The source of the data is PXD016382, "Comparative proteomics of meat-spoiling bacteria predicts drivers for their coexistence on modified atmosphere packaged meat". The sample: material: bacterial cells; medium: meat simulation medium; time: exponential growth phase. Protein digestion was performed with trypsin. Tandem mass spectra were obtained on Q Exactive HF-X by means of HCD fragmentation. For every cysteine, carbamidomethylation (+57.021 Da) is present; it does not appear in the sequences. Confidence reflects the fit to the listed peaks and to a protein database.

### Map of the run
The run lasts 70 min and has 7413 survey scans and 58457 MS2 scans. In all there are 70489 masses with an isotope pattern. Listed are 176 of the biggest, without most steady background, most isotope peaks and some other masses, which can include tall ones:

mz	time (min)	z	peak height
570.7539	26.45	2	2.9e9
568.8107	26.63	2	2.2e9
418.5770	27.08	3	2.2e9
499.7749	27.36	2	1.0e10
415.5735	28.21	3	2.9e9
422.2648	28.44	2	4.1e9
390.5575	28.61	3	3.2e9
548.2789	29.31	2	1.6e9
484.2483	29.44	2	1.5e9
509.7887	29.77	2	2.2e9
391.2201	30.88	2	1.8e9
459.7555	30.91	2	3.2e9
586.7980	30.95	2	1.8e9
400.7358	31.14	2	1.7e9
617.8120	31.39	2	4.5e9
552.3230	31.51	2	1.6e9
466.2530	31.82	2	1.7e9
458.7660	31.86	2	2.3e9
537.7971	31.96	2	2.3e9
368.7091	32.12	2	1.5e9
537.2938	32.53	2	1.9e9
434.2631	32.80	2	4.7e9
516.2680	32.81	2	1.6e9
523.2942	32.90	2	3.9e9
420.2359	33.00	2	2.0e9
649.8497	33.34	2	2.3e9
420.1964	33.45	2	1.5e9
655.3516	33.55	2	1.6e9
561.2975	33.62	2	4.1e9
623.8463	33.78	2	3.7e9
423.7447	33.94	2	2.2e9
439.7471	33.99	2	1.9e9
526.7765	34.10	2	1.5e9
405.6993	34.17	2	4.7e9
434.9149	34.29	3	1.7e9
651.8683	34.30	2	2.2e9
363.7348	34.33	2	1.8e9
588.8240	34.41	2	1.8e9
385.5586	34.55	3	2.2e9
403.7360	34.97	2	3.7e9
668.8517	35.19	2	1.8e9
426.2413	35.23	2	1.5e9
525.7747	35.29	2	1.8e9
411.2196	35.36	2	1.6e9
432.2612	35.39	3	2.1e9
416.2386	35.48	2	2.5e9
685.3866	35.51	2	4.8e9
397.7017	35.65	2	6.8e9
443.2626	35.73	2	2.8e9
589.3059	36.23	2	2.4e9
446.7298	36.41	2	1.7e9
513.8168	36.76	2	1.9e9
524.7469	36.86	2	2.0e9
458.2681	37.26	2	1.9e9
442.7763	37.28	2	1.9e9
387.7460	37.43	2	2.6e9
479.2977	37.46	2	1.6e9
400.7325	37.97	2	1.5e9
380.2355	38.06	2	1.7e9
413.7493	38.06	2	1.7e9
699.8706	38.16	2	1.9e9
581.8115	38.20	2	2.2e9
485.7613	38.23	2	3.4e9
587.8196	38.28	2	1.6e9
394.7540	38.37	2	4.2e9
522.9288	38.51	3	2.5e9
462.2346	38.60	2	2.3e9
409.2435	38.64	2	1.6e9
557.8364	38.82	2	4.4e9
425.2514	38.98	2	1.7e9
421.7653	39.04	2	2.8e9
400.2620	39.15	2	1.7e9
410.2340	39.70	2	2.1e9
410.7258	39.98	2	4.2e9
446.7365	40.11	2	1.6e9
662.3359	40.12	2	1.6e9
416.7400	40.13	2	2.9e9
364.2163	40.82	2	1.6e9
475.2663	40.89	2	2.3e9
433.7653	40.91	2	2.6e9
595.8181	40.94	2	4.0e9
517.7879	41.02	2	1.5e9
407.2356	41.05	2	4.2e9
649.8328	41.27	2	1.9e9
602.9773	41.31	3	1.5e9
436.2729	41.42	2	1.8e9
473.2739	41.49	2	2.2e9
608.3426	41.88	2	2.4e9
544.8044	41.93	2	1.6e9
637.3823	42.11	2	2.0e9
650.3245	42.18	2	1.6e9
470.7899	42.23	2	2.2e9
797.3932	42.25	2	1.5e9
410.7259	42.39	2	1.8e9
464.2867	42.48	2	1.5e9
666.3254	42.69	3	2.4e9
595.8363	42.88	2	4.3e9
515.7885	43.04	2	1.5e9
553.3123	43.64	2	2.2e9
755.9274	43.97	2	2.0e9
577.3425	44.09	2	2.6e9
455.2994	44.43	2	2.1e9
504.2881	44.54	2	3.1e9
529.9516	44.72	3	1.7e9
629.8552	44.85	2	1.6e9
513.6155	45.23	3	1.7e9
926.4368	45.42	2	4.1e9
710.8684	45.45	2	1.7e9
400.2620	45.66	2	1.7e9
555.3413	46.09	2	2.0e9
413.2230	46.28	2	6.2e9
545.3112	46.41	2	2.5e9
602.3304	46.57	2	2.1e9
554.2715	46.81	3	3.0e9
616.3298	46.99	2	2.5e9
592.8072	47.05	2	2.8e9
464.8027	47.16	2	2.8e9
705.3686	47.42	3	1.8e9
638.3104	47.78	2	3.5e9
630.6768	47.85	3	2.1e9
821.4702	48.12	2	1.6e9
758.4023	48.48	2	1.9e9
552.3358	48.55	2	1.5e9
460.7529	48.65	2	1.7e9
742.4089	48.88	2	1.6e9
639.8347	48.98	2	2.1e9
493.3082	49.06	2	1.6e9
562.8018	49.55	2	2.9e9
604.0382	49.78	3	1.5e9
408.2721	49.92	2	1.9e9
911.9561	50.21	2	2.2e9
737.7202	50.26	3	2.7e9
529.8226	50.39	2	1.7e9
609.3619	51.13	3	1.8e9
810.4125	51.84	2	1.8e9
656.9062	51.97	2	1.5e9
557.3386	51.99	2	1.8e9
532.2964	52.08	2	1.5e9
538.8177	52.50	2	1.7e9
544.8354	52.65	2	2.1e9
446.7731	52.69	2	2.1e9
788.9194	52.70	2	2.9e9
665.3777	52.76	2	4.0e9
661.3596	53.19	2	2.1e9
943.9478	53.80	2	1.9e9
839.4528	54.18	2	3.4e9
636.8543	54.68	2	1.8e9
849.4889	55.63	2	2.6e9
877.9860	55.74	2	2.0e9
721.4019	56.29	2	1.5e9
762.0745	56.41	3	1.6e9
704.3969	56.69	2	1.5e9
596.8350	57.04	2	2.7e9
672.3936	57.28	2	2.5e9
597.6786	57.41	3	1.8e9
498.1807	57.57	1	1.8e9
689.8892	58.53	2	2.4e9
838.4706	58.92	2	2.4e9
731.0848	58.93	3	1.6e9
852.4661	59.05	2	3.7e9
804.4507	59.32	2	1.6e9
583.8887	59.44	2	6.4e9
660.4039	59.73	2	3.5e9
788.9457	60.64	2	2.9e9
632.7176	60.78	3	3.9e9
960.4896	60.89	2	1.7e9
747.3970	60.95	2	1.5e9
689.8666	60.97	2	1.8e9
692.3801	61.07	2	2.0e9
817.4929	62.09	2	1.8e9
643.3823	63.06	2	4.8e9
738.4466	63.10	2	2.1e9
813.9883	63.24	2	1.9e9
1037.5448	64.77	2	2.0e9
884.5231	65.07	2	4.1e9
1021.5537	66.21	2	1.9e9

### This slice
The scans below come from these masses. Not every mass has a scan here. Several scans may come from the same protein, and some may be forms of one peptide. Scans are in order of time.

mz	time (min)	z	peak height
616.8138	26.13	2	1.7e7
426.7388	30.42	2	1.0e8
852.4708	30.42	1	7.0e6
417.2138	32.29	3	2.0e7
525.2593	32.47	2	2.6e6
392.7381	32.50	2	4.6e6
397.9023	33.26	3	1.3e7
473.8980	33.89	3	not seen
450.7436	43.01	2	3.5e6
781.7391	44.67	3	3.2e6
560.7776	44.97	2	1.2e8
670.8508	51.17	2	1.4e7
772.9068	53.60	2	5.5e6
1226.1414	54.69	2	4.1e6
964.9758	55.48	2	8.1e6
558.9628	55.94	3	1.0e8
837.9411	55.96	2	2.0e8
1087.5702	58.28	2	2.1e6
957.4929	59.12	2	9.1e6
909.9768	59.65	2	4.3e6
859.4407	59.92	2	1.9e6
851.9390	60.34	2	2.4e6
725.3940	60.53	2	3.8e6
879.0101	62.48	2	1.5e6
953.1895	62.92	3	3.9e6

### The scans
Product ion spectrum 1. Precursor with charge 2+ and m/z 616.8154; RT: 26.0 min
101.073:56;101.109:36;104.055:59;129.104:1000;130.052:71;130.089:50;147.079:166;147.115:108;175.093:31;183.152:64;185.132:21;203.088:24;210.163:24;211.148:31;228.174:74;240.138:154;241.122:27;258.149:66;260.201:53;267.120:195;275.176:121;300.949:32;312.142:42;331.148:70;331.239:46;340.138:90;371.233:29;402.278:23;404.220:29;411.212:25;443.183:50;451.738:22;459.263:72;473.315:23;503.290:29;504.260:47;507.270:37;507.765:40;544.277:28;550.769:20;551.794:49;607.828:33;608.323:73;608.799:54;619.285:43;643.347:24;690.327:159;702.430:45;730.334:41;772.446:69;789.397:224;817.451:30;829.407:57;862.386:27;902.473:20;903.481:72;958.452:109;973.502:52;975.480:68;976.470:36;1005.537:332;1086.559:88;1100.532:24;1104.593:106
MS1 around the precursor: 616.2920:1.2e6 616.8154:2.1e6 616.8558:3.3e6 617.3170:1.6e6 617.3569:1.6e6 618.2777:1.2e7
Ion assignments: 789.397 is y7, 690.327 is y6, 147.115 is y1, 260.201 is y2, 331.239 is y3, 1100.532 is y10-NH3, 451.738 is y8^2+, 902.473 is y8, 550.769 is y10-NH3^2+
Top hit: DTNIVDQ(+0.98)DALK, probability 65%; KEDKDNENIK, probability 5%
Another sequence also explains some of the peaks.
Protein: Phosphotransferase system (PTS) N-acetylglucosamine-specific enzyme IICB component (nagP, A0A2X0QM51), if the peptide is right

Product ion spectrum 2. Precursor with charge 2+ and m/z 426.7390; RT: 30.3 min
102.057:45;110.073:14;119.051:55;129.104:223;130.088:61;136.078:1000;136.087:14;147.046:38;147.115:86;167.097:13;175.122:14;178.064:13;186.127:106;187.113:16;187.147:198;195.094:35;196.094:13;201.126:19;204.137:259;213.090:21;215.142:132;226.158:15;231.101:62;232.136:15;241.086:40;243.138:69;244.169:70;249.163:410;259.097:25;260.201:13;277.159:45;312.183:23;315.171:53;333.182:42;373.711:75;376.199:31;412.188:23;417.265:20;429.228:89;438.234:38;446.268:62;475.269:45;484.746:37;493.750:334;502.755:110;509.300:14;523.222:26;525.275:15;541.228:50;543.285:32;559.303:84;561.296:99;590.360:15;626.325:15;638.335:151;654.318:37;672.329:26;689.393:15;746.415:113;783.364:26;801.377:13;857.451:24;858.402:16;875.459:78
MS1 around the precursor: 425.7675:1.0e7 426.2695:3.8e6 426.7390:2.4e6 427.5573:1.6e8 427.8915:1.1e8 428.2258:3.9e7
Ion assignments: 136.078 is imm(Y), 187.147 is a2, 638.335 is y5, 215.142 is b2, 475.269 is y4, 376.199 is y3, 175.122 is y1
Top hit: TLYVSNR, probability 95%
Protein: 6-phosphogluconolactonase (CNY62_03830, A0A1D2L2R4)
Apparently also in the isolation window: YIEEGKDLEGK/3 at m/z 427.56, with 147.115 is y1, 204.137 is y2, 277.159 is b2, 333.182 is y3, 446.268 is y4, 561.296 is y5, 689.393 is y6, 746.415 is y7, 875.459 is y8

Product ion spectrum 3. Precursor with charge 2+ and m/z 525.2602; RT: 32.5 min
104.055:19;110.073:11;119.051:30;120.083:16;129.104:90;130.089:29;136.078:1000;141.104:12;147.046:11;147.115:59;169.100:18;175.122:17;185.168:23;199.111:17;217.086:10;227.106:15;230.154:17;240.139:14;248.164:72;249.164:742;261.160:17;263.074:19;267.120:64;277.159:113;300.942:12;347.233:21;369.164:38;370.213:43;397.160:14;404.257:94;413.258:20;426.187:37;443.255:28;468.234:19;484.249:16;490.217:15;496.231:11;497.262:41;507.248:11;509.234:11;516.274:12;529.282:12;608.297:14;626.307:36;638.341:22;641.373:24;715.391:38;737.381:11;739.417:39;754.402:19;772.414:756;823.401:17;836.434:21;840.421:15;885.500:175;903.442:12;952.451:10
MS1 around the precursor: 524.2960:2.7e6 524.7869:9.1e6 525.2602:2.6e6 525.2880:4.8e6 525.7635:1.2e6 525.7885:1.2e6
Ion assignments: 129.104 is y1-H2O, 147.115 is y1, 130.089 is y1-NH3, 823.401 is y7, 199.111 is a2, 261.160 is y2, 120.083 is imm(F), 227.106 is b2, 952.451 is y8
Top hit: PEDFKGDNK, probability 35%
Protein: 6-phosphogluconolactonase (CNY62_03830, A0A1D2L2R4), if the peptide is right

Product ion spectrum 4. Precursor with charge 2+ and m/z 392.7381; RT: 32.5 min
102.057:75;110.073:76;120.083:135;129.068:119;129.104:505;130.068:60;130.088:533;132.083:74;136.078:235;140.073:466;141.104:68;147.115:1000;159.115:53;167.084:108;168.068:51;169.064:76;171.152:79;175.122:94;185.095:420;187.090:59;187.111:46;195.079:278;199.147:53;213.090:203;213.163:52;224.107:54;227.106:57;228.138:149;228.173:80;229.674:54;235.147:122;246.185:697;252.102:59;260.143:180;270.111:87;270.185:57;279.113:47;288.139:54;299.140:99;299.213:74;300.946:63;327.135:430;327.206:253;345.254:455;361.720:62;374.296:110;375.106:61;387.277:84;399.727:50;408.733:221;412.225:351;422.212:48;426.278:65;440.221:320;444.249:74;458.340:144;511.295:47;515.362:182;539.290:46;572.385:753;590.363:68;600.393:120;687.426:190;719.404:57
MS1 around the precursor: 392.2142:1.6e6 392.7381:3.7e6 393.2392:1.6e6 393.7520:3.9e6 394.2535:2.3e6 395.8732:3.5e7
Ion assignments: 147.115 is y1, 572.385 is y6, 246.185 is y2, 130.088 is y1-NH3, 129.104 is y1-H2O, 345.254 is y3, 327.135 is b4, 185.095 is a2, 412.225 is a5, 440.221 is b5, 195.079 is b2-H2O, 327.206 is internal-GGLV, 213.090 is b2, 515.362 is y5, 228.138 is internal-GGL, 458.340 is y4, 299.140 is a4, 270.111 is b3, 228.173 is y2-H2O, 171.152 is internal-VV-CO, 102.057 is imm(E), 252.102 is b3-H2O, 270.185 is internal-GLV, 229.674 is y4^2+, 199.147 is internal-VV, 213.163 is internal-LV, 422.212 is b5-H2O, 511.295 is a6, 539.290 is b6
Top hit: (-18.01)-ETGGLVVK, probability 75%
Protein: 6-phosphogluconolactonase (CNY62_03830, A0A1D2L2R4), if the peptide is right

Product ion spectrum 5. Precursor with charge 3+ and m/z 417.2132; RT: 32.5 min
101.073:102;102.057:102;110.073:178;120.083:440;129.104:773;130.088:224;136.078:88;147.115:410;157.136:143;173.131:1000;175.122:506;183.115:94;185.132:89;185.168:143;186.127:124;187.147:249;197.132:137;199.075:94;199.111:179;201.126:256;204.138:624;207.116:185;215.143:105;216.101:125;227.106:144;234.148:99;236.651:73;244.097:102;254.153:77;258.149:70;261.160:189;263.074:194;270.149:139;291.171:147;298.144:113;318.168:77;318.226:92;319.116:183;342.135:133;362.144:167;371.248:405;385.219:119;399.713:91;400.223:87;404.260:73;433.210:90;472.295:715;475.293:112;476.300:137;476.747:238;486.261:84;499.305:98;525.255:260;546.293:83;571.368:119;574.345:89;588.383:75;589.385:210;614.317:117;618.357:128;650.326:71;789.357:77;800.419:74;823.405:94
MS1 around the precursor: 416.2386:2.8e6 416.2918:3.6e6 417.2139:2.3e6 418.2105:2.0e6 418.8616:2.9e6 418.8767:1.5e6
Ion assignments: 173.131 is a2, 129.104 is y1-H2O, 120.083 is imm(F), 147.115 is y1, 525.255 is y9^2+, 201.126 is b2, 130.088 is y1-NH3, 261.160 is y2, 342.135 is internal-PED, 102.057 is imm(E), 183.115 is b2-H2O, 823.405 is y7, 433.210 is y4
Top hit: SLPEDFKGDNK, probability 99%
Protein: 6-phosphogluconolactonase (CNY62_03830, A0A1D2L2R4)

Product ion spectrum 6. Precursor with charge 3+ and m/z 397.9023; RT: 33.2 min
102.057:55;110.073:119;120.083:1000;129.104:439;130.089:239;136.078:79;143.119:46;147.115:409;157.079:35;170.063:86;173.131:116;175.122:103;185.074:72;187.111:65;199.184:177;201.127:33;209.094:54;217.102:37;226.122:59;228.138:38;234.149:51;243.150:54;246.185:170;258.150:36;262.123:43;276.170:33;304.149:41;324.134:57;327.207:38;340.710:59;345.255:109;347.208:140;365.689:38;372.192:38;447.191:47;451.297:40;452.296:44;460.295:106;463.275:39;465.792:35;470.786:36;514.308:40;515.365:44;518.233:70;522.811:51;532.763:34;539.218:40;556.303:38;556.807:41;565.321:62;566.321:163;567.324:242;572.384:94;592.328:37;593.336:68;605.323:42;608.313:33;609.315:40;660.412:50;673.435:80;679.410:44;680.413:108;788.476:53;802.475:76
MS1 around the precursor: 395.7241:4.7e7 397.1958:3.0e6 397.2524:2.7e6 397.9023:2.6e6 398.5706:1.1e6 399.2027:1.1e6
Ion assignments: 120.083 is imm(F), 129.104 is y1-H2O, 147.115 is y1, 130.089 is y1-NH3, 246.185 is y2, 173.131 is y3^2+, 345.255 is y3, 572.384 is y6, 673.435 is y7, 802.475 is y8, 102.057 is imm(E), 243.150 is internal-NK, 522.811 is y10^2+, 515.365 is y5, 262.123 is b2, 372.192 is internal-NKE, 228.138 is internal-GGL, 327.207 is internal-GGLV, 258.150 is internal-KE, 465.792 is y9^2+
Top hit: FNKETGGLVVK, probability 99%
Protein: 6-phosphogluconolactonase (CNY62_03830, A0A1D2L2R4)

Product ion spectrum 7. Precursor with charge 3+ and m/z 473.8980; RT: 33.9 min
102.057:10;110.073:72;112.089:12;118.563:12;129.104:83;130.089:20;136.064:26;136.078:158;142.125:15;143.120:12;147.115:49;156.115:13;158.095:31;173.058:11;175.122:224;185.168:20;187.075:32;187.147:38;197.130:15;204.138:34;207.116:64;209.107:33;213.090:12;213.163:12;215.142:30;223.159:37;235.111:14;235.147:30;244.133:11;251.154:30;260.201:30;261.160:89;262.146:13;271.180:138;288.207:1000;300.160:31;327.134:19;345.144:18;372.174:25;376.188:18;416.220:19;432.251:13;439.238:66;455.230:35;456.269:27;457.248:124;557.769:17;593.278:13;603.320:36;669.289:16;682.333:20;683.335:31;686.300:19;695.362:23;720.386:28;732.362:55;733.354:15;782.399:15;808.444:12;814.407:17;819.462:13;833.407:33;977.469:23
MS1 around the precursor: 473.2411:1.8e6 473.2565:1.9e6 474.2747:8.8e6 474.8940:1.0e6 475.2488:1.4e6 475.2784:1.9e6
Ion assignments: 136.078 is imm(Y), 129.104 is y1-H2O, 110.073 is imm(H), 207.116 is a2, 147.115 is y1, 204.138 is y2, 977.469 is y9, 130.089 is y1-NH3, 416.220 is y4, 557.769 is y10^2+, 814.407 is y8, 235.111 is b2
Top hit: AYAHYSD(-18.01)LTPDGK, probability 30%; AYAHYSDLT(-18.01)PDGK, probability 25%; AYAHYS(-18.01)DLTPDGK, probability 20%
Too few site-determining ions to place the modification firmly.
Protein: 6-phosphogluconolactonase (CNY62_03830, A0A1D2L2R4), if the peptide is right

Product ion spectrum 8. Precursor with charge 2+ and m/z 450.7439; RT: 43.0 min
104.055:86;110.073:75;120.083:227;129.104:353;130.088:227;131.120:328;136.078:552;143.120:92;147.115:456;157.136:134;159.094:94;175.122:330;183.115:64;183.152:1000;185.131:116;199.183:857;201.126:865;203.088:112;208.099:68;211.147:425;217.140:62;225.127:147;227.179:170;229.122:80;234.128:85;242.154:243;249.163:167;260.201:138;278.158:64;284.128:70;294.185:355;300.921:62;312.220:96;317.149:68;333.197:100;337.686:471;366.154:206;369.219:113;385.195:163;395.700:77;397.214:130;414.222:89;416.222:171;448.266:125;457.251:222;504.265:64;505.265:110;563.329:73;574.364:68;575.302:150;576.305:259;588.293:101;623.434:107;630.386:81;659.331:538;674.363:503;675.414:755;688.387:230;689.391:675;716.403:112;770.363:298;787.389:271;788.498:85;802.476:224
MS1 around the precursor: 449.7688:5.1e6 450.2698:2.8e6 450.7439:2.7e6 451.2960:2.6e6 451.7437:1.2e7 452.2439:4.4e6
Ion assignments: 136.078 is imm(Y), 659.331 is y5, 147.115 is y1, 294.185 is y2, 129.104 is y1-H2O, 770.363 is y6-NH3, 787.389 is y6, 242.154 is b2, 120.083 is imm(F), 130.088 is y1-NH3, 457.251 is y3, 366.154 is internal-AMY, 225.127 is b2-NH3, 588.293 is y4, 104.055 is imm(M)
Top hit: IQAMYFK, probability 99%
Protein: YdbS-like PH domain-containing protein (CNY62_09350, A0A1D2KYB3)

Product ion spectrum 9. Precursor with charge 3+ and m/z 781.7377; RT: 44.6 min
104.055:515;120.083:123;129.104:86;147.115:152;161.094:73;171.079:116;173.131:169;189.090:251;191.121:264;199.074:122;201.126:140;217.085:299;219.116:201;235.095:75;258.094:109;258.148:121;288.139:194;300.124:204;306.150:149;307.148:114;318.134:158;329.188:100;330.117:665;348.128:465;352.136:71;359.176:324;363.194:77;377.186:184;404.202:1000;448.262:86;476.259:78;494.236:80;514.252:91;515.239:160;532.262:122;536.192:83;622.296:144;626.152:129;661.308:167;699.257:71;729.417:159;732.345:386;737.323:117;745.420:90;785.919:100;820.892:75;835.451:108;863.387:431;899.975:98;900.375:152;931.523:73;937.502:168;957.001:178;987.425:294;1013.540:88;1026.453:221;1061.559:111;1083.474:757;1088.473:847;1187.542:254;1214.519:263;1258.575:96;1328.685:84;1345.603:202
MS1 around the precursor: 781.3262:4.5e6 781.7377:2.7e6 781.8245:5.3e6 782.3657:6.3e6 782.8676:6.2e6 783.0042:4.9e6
Ion assignments: 189.090 is b2, 300.124 is b3-H2O, 957.001 is y17^2+, 318.134 is b3, 147.115 is y1, 258.148 is y2-H2O, 171.079 is b2-H2O, 835.451 is y15^2+, 785.919 is y14^2+, 899.975 is y16^2+, 745.420 is y6, 1013.540 is y18^2+, 129.104 is y1-H2O, 1328.685 is y12, 161.094 is a2, 931.523 is y8
Top hit: TSELNEVNKGPNESVIENIEK, probability 90%
Protein: YdbS-like PH domain-containing protein (CNY62_09350, A0A1D2KYB3)
Apparently also in the isolation window: AFSAVTSYDGAMTDK/2 at m/z 782.36, with 219.116 is b2, 306.150 is b3, 363.194 is y3, 377.186 is b4, 476.259 is b5, 494.236 is y4, 622.296 is y6, 737.323 is y7, 987.425 is y9, 1088.473 is y10, 1187.542 is y11, 1258.575 is y12

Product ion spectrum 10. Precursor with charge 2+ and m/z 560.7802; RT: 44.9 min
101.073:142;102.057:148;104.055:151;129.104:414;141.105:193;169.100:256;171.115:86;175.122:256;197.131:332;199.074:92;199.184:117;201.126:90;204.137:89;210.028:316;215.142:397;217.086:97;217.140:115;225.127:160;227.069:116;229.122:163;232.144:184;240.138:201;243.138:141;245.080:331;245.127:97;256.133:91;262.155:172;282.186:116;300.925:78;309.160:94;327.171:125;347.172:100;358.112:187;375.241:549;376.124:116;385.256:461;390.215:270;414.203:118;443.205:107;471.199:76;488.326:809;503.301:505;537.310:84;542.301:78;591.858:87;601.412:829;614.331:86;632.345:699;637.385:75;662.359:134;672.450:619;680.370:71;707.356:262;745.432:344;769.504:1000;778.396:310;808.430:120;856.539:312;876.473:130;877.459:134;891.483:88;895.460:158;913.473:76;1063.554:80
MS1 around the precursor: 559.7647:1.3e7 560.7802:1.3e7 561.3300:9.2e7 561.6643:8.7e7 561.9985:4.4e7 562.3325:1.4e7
Ion assignments: 632.345 is y5, 503.301 is y4, 745.432 is y6, 245.080 is b2, 390.215 is y3, 175.122 is y1, 358.112 is b3-H2O, 104.055 is imm(M), 102.057 is a1, 876.473 is y7, 376.124 is b3, 227.069 is b2-H2O, 217.086 is a2, 614.331 is y5-H2O, 471.199 is b4-H2O
Top hit: EDMLELTNR, probability 99%
Protein: Putative PitB transporter accessory protein (ykaA, A0A2X0QN62)

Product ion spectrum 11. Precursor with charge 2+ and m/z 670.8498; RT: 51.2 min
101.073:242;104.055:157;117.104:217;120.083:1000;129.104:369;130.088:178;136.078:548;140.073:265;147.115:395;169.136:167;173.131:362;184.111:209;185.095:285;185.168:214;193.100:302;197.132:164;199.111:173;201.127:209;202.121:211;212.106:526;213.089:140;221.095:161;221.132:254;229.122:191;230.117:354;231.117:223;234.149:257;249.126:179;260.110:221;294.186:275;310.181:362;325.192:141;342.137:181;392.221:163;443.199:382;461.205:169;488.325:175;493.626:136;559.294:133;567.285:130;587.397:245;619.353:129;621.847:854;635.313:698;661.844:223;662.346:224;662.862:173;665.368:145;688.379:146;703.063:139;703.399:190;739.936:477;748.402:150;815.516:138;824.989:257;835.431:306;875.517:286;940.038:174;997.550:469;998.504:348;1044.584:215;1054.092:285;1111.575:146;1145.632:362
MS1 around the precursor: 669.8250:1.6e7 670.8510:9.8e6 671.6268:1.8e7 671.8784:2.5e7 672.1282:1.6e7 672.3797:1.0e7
Ion assignments: 120.083 is imm(F), 635.313 is y5, 136.078 is imm(Y), 212.106 is b2-H2O, 147.115 is y1, 129.104 is y1-H2O, 230.117 is b2, 998.504 is y8, 835.431 is y7, 294.186 is y2, 101.073 is a1, 662.346 is precursor-H2O^2+ 13C, 661.844 is precursor-H2O^2+, 202.121 is a2, 342.137 is internal-PED, 130.088 is y1-NH3, 748.402 is y6, 1111.575 is y9, 688.379 is b6-H2O, 325.192 is b3-H2O, 213.089 is b2-NH3
Top hit: QTIYSLPEDFK, probability 99%
Protein: 6-phosphogluconolactonase (CNY62_03830, A0A1D2L2R4)

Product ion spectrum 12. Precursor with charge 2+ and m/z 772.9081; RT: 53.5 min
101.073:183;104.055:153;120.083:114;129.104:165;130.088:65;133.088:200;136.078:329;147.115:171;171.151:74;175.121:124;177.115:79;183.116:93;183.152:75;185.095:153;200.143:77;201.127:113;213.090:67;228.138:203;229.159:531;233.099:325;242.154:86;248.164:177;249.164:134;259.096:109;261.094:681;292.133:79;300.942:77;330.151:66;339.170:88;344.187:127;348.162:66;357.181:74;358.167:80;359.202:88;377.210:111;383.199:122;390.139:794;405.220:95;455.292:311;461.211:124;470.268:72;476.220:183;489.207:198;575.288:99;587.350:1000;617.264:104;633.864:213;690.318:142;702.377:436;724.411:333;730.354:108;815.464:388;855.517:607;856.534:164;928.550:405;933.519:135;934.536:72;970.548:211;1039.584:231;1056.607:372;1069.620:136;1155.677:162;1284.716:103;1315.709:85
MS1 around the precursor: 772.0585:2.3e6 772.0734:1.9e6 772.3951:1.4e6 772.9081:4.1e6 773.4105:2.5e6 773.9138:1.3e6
Ion assignments: 587.350 is y5, 390.139 is b3, 261.094 is b2, 702.377 is y6, 928.550 is y8, 815.464 is y7, 1056.607 is y9, 233.099 is a2, 1039.584 is y9-NH3, 633.864 is y11-H2O^2+, 228.138 is internal-VQ, 489.207 is b4, 101.073 is imm(Q), 248.164 is y2, 147.115 is y1, 129.104 is y1-H2O, 1155.677 is y10, 104.055 is imm(M), 185.095 is internal-DP-CO, 344.187 is internal-IET, 461.211 is a4, 377.210 is y3, 259.096 is internal-EE, 730.354 is b6, 617.264 is b5, 1284.716 is y11, 359.202 is y3-H2O, 339.170 is internal-EVQ-H2O, 242.154 is internal-QL, 358.167 is internal-EEV, 200.143 is internal-VQ-CO, 357.181 is internal-EVQ, 470.268 is internal-EVQL, 213.090 is internal-DP, 130.088 is y1-NH3
Top hit: MEEVQLIDPIETK, probability 99%
Protein: Putative acetyltransferase (BTBSAS_180025, A0A2X0QHI6)

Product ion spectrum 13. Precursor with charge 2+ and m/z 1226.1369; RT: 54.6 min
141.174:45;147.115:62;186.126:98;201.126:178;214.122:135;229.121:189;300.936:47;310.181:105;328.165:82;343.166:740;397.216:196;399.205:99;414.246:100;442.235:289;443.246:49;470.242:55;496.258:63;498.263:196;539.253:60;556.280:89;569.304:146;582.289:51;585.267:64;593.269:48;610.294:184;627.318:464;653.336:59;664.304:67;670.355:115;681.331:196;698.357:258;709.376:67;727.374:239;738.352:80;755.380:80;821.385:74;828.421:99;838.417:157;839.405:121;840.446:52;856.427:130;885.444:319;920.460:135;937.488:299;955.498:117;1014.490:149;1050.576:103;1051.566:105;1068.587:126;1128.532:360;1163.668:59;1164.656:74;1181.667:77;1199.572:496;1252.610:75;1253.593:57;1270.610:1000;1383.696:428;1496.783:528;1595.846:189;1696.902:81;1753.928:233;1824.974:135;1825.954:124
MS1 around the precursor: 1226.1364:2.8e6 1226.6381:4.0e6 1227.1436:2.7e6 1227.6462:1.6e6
Ion assignments: 1270.610 is y13, 343.166 is b3, 1496.783 is y15, 1199.572 is y12, 627.318 is b6, 1383.696 is y14, 1128.532 is y11, 885.444 is y9, 937.488 is b10-H2O, 442.235 is b4, 698.357 is b7, 727.374 is y7, 1753.928 is y18, 498.263 is y4, 681.331 is b7-NH3, 397.216 is y3, 1595.846 is y16, 229.121 is b2, 610.294 is b6-NH3, 201.126 is a2, 838.417 is b9-H2O, 1014.490 is y10, 569.304 is y5, 1824.974 is y19, 214.122 is internal-NV, 856.427 is b9, 1068.587 is b11, 839.405 is b9-NH3, 955.498 is b10, 670.355 is y6, 1051.566 is b11-NH3, 310.181 is y2, 1050.576 is b11-H2O, 399.205 is internal-NVNA, 828.421 is y8, 186.126 is internal-NV-CO, 556.280 is b5, 328.165 is internal-NVN, 1696.902 is y17, 738.352 is b8-NH3, 755.380 is b8, 1181.667 is b12, 1252.610 is y13-H2O, 147.115 is y1, 539.253 is b5-NH3, 1163.668 is b12-H2O, 1253.593 is y13-NH3, 840.446 is y17-NH3^2+
Top hit: DINVNAAGTVLIAANEGTGTATSYK, probability 99%
Protein: 6-phosphogluconolactonase (CNY62_03830, A0A1D2L2R4)

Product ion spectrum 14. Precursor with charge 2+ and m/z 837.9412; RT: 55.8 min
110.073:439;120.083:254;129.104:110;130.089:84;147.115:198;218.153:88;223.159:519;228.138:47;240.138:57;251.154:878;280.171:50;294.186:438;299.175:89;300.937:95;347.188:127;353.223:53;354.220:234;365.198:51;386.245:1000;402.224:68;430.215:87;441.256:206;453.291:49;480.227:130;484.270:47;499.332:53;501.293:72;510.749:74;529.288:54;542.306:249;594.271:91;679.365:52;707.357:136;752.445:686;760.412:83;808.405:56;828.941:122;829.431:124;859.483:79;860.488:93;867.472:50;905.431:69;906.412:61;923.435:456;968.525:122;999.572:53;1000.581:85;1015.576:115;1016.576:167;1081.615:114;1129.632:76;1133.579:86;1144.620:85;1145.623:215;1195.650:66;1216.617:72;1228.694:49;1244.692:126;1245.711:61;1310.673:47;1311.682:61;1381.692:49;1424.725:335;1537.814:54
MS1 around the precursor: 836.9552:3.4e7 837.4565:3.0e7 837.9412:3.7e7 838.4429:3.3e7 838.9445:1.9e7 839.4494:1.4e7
Ion assignments: 251.154 is b2, 752.445 is y6, 223.159 is a2, 923.435 is b8, 110.073 is imm(H), 294.186 is y2, 1424.725 is y12, 120.083 is imm(F), 542.306 is y4, 441.256 is y3, 147.115 is y1, 707.357 is b6, 480.227 is b4, 347.188 is b3-H2O, 829.431 is precursor-NH3^2+, 968.525 is y8, 828.941 is precursor-H2O^2+, 1081.615 is y9, 129.104 is y1-H2O, 594.271 is b5, 1133.579 is b10, 130.089 is y1-NH3, 510.749 is b9^2+, 1216.617 is b11-H2O, 905.431 is b8-H2O, 1195.650 is y10, 1311.682 is y11 13C, 906.412 is b8-NH3, 808.405 is b7, 1537.814 is y13, 679.365 is a6, 365.198 is b3, 867.472 is y7, 1381.692 is b12, 1310.673 is y11, 228.138 is internal-LN
Top hit: HLNDNITDPITFFK, probability 99%
Protein: Putative PitB transporter accessory protein (ykaA, A0A2X0QN62)
Apparently also in the isolation window: AGLGMVEGVVNM(+15.99)IPAAK/2 at m/z 836.95, with 218.153 is y2, 299.175 is b4, 386.245 is y4, 430.215 is b5, 499.332 is y5, 529.288 is b6, 760.412 is y7, 859.483 is y8, 1015.576 is y10, 1144.620 is y11

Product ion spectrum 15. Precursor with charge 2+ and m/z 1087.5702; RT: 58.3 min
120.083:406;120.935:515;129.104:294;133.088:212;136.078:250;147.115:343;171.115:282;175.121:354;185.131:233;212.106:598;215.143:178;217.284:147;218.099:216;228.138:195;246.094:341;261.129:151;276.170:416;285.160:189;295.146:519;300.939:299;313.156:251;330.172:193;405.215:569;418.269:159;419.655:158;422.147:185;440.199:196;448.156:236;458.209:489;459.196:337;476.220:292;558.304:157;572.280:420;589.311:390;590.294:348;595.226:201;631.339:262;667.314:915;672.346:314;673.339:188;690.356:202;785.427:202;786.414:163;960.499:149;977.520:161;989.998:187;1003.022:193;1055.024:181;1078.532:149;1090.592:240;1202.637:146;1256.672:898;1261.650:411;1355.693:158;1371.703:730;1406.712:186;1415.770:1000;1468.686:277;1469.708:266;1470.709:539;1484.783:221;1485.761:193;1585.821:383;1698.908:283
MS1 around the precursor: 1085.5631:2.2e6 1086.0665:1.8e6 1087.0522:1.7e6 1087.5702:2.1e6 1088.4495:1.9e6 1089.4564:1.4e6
Ion assignments: 1256.672 is y11, 1371.703 is y12, 212.106 is b2, 295.146 is b3-H2O, 458.209 is b4-H2O, 572.280 is b5-NH3, 589.311 is b5, 1585.821 is y14, 147.115 is y1, 459.196 is b4-NH3, 672.346 is b6-H2O, 129.104 is y1-H2O, 476.220 is b4, 1698.908 is y15, 313.156 is b3, 136.078 is imm(Y), 1484.783 is y13, 690.356 is b6, 785.427 is b7-H2O, 330.172 is internal-TID, 285.160 is a3, 673.339 is b6-NH3, 786.414 is b7-NH3, 418.269 is y4
Top hit: NPTYLTIDPTNSYLYSIAK, probability 99%
Protein: 6-phosphogluconolactonase (CNY62_03830, A0A1D2L2R4)

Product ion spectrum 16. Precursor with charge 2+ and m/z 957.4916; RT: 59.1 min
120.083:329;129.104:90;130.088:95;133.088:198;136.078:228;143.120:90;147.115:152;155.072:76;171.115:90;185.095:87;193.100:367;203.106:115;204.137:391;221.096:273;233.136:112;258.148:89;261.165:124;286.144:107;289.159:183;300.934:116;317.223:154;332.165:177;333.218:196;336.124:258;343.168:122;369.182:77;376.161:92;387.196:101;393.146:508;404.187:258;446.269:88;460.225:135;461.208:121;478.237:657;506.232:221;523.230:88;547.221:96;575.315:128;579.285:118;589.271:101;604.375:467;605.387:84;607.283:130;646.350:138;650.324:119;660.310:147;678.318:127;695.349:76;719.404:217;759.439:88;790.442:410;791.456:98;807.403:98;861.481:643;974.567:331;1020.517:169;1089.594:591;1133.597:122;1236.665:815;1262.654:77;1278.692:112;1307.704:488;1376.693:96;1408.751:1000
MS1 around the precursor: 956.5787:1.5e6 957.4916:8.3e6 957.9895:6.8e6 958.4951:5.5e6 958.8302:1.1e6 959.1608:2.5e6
Ion assignments: 1408.751 is y14, 1236.665 is y12, 478.237 is a5, 861.481 is y9, 1089.594 is y11, 393.146 is b4, 1307.704 is y13, 604.375 is y6, 790.442 is y8, 193.100 is a2, 974.567 is y10, 120.083 is imm(F), 221.096 is b2, 336.124 is b3, 136.078 is imm(Y), 506.232 is b5, 719.404 is y7, 333.218 is y3, 147.115 is y1, 660.310 is b7-H2O, 607.283 is b6, 678.318 is b7, 650.324 is a7, 579.285 is a6, 286.144 is internal-DGI, 589.271 is b6-H2O, 130.088 is y1-NH3, 171.115 is internal-GI, 143.120 is internal-GI-CO, 129.104 is y1-H2O
Top hit: GYDGITAFDIAADGTLSVK, probability 99%
Protein: 6-phosphogluconolactonase (CNY62_03830, A0A1D2L2R4)
Apparently also in the isolation window: TTFSTNELNM(+15.99)LAEEIGK/2 at m/z 957.48, with 203.106 is b2, 204.137 is y2, 317.223 is y3, 446.269 is y4, 575.315 is y5, 646.350 is y6, 759.439 is y7, 1020.517 is y9, 1133.597 is y10, 1262.654 is y11, 1376.693 is y12

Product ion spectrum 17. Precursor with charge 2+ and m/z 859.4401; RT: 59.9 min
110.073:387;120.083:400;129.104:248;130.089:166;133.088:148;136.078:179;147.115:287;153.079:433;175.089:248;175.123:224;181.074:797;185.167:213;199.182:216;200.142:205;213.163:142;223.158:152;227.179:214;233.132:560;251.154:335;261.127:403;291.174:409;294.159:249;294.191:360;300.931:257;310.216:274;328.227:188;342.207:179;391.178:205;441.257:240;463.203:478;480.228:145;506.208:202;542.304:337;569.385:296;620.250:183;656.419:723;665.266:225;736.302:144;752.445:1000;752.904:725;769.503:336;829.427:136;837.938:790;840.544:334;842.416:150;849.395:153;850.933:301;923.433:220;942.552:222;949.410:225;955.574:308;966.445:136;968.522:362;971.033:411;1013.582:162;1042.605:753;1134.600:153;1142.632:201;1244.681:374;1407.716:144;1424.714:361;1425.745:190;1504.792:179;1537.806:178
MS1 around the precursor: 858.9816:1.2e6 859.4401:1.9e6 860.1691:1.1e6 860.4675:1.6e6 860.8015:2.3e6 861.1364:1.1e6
Relative to scan 14, the neutral mass is about 43.00 Da heavier. Recurring here: that scan's y1, y3, y4, y6, y8, y12 and y13. Moved by the same mass: scan 14's b2 to 294.159, b8 to 966.445.
Ion assignments: 752.445 is y6, 181.074 is b1, 153.079 is a1, 120.083 is imm(F), 110.073 is imm(H), 968.522 is y8, 1424.714 is y12, 542.304 is y4, 850.933 is precursor-NH3^2+, 147.115 is y1, 294.159 is b2, 129.104 is y1-H2O, 441.257 is y3, 949.410 is b8-NH3, 391.178 is b3-NH3, 506.208 is b4-NH3, 620.250 is b5-NH3, 1537.806 is y13, 130.089 is y1-NH3, 966.445 is b8
Top hit: (+43.01)-HLNDNITDPITFFK, probability 85%
Protein: Putative PitB transporter accessory protein (ykaA, A0A2X0QN62)

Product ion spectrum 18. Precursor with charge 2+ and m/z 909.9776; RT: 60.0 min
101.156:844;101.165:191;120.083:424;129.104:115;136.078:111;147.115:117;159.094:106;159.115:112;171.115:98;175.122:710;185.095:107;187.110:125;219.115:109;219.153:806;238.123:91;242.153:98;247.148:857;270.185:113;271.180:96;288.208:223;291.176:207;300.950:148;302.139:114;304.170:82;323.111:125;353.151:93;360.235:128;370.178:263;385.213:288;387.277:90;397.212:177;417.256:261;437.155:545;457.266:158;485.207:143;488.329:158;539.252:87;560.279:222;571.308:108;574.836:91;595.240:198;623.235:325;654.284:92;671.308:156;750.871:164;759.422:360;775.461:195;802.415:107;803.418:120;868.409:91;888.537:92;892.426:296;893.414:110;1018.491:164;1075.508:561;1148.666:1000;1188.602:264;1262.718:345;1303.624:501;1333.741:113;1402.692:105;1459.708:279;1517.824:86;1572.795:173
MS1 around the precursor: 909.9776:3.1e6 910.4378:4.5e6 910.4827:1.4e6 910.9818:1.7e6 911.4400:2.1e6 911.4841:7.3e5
Ion assignments: 247.148 is b2, 219.153 is a2, 1075.508 is y9, 1303.624 is y11, 120.083 is imm(F), 385.213 is internal-LGVD, 1459.708 is y13, 1188.602 is y10, 417.256 is b4, 560.279 is y4, 397.212 is y3, 1572.795 is y14, 1018.491 is y8, 360.235 is b3, 147.115 is y1, 129.104 is y1-H2O, 270.185 is internal-VLG, 136.078 is imm(Y), 802.415 is y6, 1402.692 is y12
Top hit: FVLGVDLGTDEIYSYK, probability 99%
Protein: 6-phosphogluconolactonase (CNY62_03830, A0A1D2L2R4)
Apparently also in the isolation window: SVDPSANPYLSMAVVLR/2 at m/z 909.99, with 175.122 is y1, 187.110 is b2, 288.208 is y2, 302.139 is b3, 387.277 is y3, 671.308 is b7, 775.461 is y7, 1148.666 is y10, 1262.718 is y11, 1333.741 is y12

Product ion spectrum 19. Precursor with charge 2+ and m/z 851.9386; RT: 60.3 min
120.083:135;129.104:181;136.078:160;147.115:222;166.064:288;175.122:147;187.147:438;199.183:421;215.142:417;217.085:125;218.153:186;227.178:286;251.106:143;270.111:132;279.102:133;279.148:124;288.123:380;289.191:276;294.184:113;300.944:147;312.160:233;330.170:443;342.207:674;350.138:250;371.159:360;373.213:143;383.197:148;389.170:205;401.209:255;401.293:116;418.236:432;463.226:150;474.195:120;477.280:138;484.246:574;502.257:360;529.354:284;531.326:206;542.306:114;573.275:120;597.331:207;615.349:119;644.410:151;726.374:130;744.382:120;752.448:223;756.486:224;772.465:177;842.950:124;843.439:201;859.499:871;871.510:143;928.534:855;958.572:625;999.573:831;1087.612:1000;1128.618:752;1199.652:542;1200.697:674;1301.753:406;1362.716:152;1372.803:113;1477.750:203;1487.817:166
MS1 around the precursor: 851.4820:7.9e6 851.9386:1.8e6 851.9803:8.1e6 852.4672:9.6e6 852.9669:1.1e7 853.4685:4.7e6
Ion assignments: 166.064 is b1, 752.448 is y6, 147.115 is y1, 843.439 is precursor-NH3^2+, 129.104 is y1-H2O, 120.083 is imm(F), 279.148 is b2, 542.306 is y4, 294.184 is y2
Top hit: (+27.99)-HLNDNITDPITFFK, probability 35%
Protein: Putative PitB transporter accessory protein (ykaA, A0A2X0QN62), if the peptide is right

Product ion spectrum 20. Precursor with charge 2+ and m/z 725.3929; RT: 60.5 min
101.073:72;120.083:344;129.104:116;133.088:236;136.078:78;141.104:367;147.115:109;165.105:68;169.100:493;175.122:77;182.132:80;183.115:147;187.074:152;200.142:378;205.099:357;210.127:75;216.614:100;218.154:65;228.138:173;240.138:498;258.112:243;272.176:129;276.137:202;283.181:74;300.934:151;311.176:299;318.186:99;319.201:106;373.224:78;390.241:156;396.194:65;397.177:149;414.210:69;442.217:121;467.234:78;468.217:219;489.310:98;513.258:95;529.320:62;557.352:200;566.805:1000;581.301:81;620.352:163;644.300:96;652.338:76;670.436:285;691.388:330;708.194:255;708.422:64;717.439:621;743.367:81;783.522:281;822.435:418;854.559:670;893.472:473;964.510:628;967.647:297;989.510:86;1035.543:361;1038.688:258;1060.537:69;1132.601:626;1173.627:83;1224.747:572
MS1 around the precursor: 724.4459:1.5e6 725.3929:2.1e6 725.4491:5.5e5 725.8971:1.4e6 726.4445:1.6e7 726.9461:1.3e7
Ion assignments: 566.805 is y12^2+, 964.510 is y10, 1132.601 is y12, 240.138 is internal-PAA, 893.472 is y9, 822.435 is y8, 200.142 is y2-H2O, 1035.543 is y11, 205.099 is b2, 120.083 is imm(F), 691.388 is y7, 311.176 is internal-PAAA, 620.352 is y6, 390.241 is y4, 442.217 is internal-PAAAM, 129.104 is y1-H2O, 147.115 is y1, 319.201 is y3, 318.186 is b3, 489.310 is y5, 513.258 is internal-PAAAMA, 1060.537 is b11, 218.154 is y2
Top hit: FGLPAAAMAMVATAK, probability 99%
Protein: Phosphotransferase system (PTS) N-acetylglucosamine-specific enzyme IICB component (nagP, A0A2X0QM51)

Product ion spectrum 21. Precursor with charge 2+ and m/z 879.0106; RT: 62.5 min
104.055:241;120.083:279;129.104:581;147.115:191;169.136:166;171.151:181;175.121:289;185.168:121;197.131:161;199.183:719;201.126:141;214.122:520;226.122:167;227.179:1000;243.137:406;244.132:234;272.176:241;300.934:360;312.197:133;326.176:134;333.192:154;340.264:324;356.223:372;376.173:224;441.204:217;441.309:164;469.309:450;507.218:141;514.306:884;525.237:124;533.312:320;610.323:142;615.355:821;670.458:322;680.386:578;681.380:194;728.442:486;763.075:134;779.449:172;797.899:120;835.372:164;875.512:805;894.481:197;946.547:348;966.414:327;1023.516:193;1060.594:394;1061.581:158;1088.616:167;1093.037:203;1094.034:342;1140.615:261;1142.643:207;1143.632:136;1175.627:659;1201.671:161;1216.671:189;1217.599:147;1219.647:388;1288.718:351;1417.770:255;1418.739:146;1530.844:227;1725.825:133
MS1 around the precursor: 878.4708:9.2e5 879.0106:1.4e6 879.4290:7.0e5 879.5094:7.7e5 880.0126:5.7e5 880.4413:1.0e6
Ion assignments: 227.179 is b2, 514.306 is y4, 615.355 is y5, 875.512 is y7, 199.183 is a2, 1175.627 is y10, 728.442 is y6, 469.309 is b4, 243.137 is internal-LE, 1060.594 is y9, 356.223 is internal-ILE, 1288.718 is y11, 946.547 is y8, 340.264 is b3, 175.121 is y1, 120.083 is imm(F), 1530.844 is y13, 312.197 is internal-ITP
Top hit: IILELN(+0.98)NAFITPIER, probability 85%; IILELNN(+0.98)AFITPIER, probability 15%
Too few site-determining ions to place the modification firmly.
Protein: Putative PitB transporter accessory protein (ykaA, A0A2X0QN62)

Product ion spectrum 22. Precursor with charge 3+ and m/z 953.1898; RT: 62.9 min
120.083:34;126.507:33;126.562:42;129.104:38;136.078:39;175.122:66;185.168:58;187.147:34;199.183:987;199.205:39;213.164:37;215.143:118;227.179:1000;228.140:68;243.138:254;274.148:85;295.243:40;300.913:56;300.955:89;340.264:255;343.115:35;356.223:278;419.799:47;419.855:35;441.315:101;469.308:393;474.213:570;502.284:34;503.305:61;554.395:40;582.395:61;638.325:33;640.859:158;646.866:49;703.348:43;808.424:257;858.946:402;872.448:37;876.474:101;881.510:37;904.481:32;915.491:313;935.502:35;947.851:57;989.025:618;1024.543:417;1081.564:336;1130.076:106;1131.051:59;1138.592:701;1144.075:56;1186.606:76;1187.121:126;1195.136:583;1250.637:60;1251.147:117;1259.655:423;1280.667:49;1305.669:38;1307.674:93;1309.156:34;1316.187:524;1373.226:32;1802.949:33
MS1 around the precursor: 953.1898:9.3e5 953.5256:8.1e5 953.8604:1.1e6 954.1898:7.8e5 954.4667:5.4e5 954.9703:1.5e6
Relative to scan 10, the neutral mass is about 1737.00 Da heavier. Shared peaks include scan 10's y1, y4 and y7.
Ion assignments: 227.179 is b2, 199.183 is a2, 1138.592 is y19^2+, 989.025 is y16^2+, 1195.136 is y20^2+, 1316.187 is y22^2+, 1259.655 is y21^2+, 1024.543 is y17^2+, 858.946 is y14^2+, 469.308 is b4, 1081.564 is y18^2+, 915.491 is y15^2+, 356.223 is internal-ILE, 808.424 is y13^2+, 340.264 is b3, 243.138 is internal-LE, 215.143 is internal-IT, 1251.147 is y21-NH3^2+, 1130.076 is y19-NH3^2+, 876.474 is y7, 441.315 is a4, 1307.674 is y22-NH3^2+, 1186.606 is y20-NH3^2+, 228.140 is internal-LN, 175.122 is y1, 503.305 is y4, 582.395 is b5, 1250.637 is y21-H2O^2+, 703.348 is y11^2+, 554.395 is a5, 120.083 is imm(F), 187.147 is internal-IT-CO
Top hit: IILELNNAFITPIEREDMLELTNR, probability 99%
Protein: Putative PitB transporter accessory protein (ykaA, A0A2X0QN62)

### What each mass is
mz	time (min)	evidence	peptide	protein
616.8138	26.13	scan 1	DTNIVDQ(+0.98)DALK (uncertain)	nagP, if the peptide is right
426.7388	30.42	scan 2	TLYVSNR	6-phosphogluconolactonase (A0A1D2L2R4)
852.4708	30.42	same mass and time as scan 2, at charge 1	TLYVSNR	6-phosphogluconolactonase (A0A1D2L2R4)
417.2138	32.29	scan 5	SLPEDFKGDNK	6-phosphogluconolactonase (A0A1D2L2R4)
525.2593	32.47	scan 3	PEDFKGDNK (only a guess)	6-phosphogluconolactonase (A0A1D2L2R4), if the peptide is right
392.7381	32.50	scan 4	(-18.01)-ETGGLVVK (uncertain)	6-phosphogluconolactonase (A0A1D2L2R4), if the peptide is right
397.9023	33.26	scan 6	FNKETGGLVVK	6-phosphogluconolactonase (A0A1D2L2R4)
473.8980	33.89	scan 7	AYAHYSD(-18.01)LTPDGK (only a guess)	6-phosphogluconolactonase (A0A1D2L2R4), if the peptide is right
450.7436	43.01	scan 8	IQAMYFK	YdbS-like PH domain-containing protein (A0A1D2KYB3)
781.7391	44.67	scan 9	TSELNEVNKGPNESVIENIEK	YdbS-like PH domain-containing protein (A0A1D2KYB3)
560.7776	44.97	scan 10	EDMLELTNR	ykaA
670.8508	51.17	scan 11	QTIYSLPEDFK	6-phosphogluconolactonase (A0A1D2L2R4)
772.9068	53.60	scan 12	MEEVQLIDPIETK	Putative acetyltransferase (A0A2X0QHI6)
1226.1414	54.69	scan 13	DINVNAAGTVLIAANEGTGTATSYK	6-phosphogluconolactonase (A0A1D2L2R4)
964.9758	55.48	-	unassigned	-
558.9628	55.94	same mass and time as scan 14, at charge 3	HLNDNITDPITFFK	ykaA
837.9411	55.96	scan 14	HLNDNITDPITFFK	ykaA
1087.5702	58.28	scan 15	NPTYLTIDPTNSYLYSIAK	6-phosphogluconolactonase (A0A1D2L2R4)
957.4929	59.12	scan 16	GYDGITAFDIAADGTLSVK	6-phosphogluconolactonase (A0A1D2L2R4)
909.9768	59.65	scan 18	FVLGVDLGTDEIYSYK	6-phosphogluconolactonase (A0A1D2L2R4)
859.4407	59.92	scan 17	(+43.01)-HLNDNITDPITFFK	ykaA
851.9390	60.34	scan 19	(+27.99)-HLNDNITDPITFFK (only a guess)	ykaA, if the peptide is right
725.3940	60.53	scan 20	FGLPAAAMAMVATAK	nagP
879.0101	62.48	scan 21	IILELN(+0.98)NAFITPIER (site uncertain)	ykaA
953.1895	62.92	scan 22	IILELNNAFITPIEREDMLELTNR	ykaA

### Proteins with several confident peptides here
- Scans 2, 5, 6, 11, 13, 15, 16 and 18: 8 peptides of 6-phosphogluconolactonase (CNY62_03830, A0A1D2L2R4). These scans cover residues 42-60, 159-174, 221-246, 258-283 and 295-319 of its 349 residues. Scans 3, 4 and 7 may belong here too.
- Scans 8 and 9: 2 peptides of YdbS-like PH domain-containing protein (CNY62_09350, A0A1D2KYB3). These scans cover residues 155-175 and 434-440 of its 485 residues.
- Scans 10, 14, 17, 21 and 22: 4 peptides of Putative PitB transporter accessory protein (ykaA, A0A2X0QN62). These scans cover residues 60-83 and 163-176 of its 206 residues. Scan 19 may belong here too.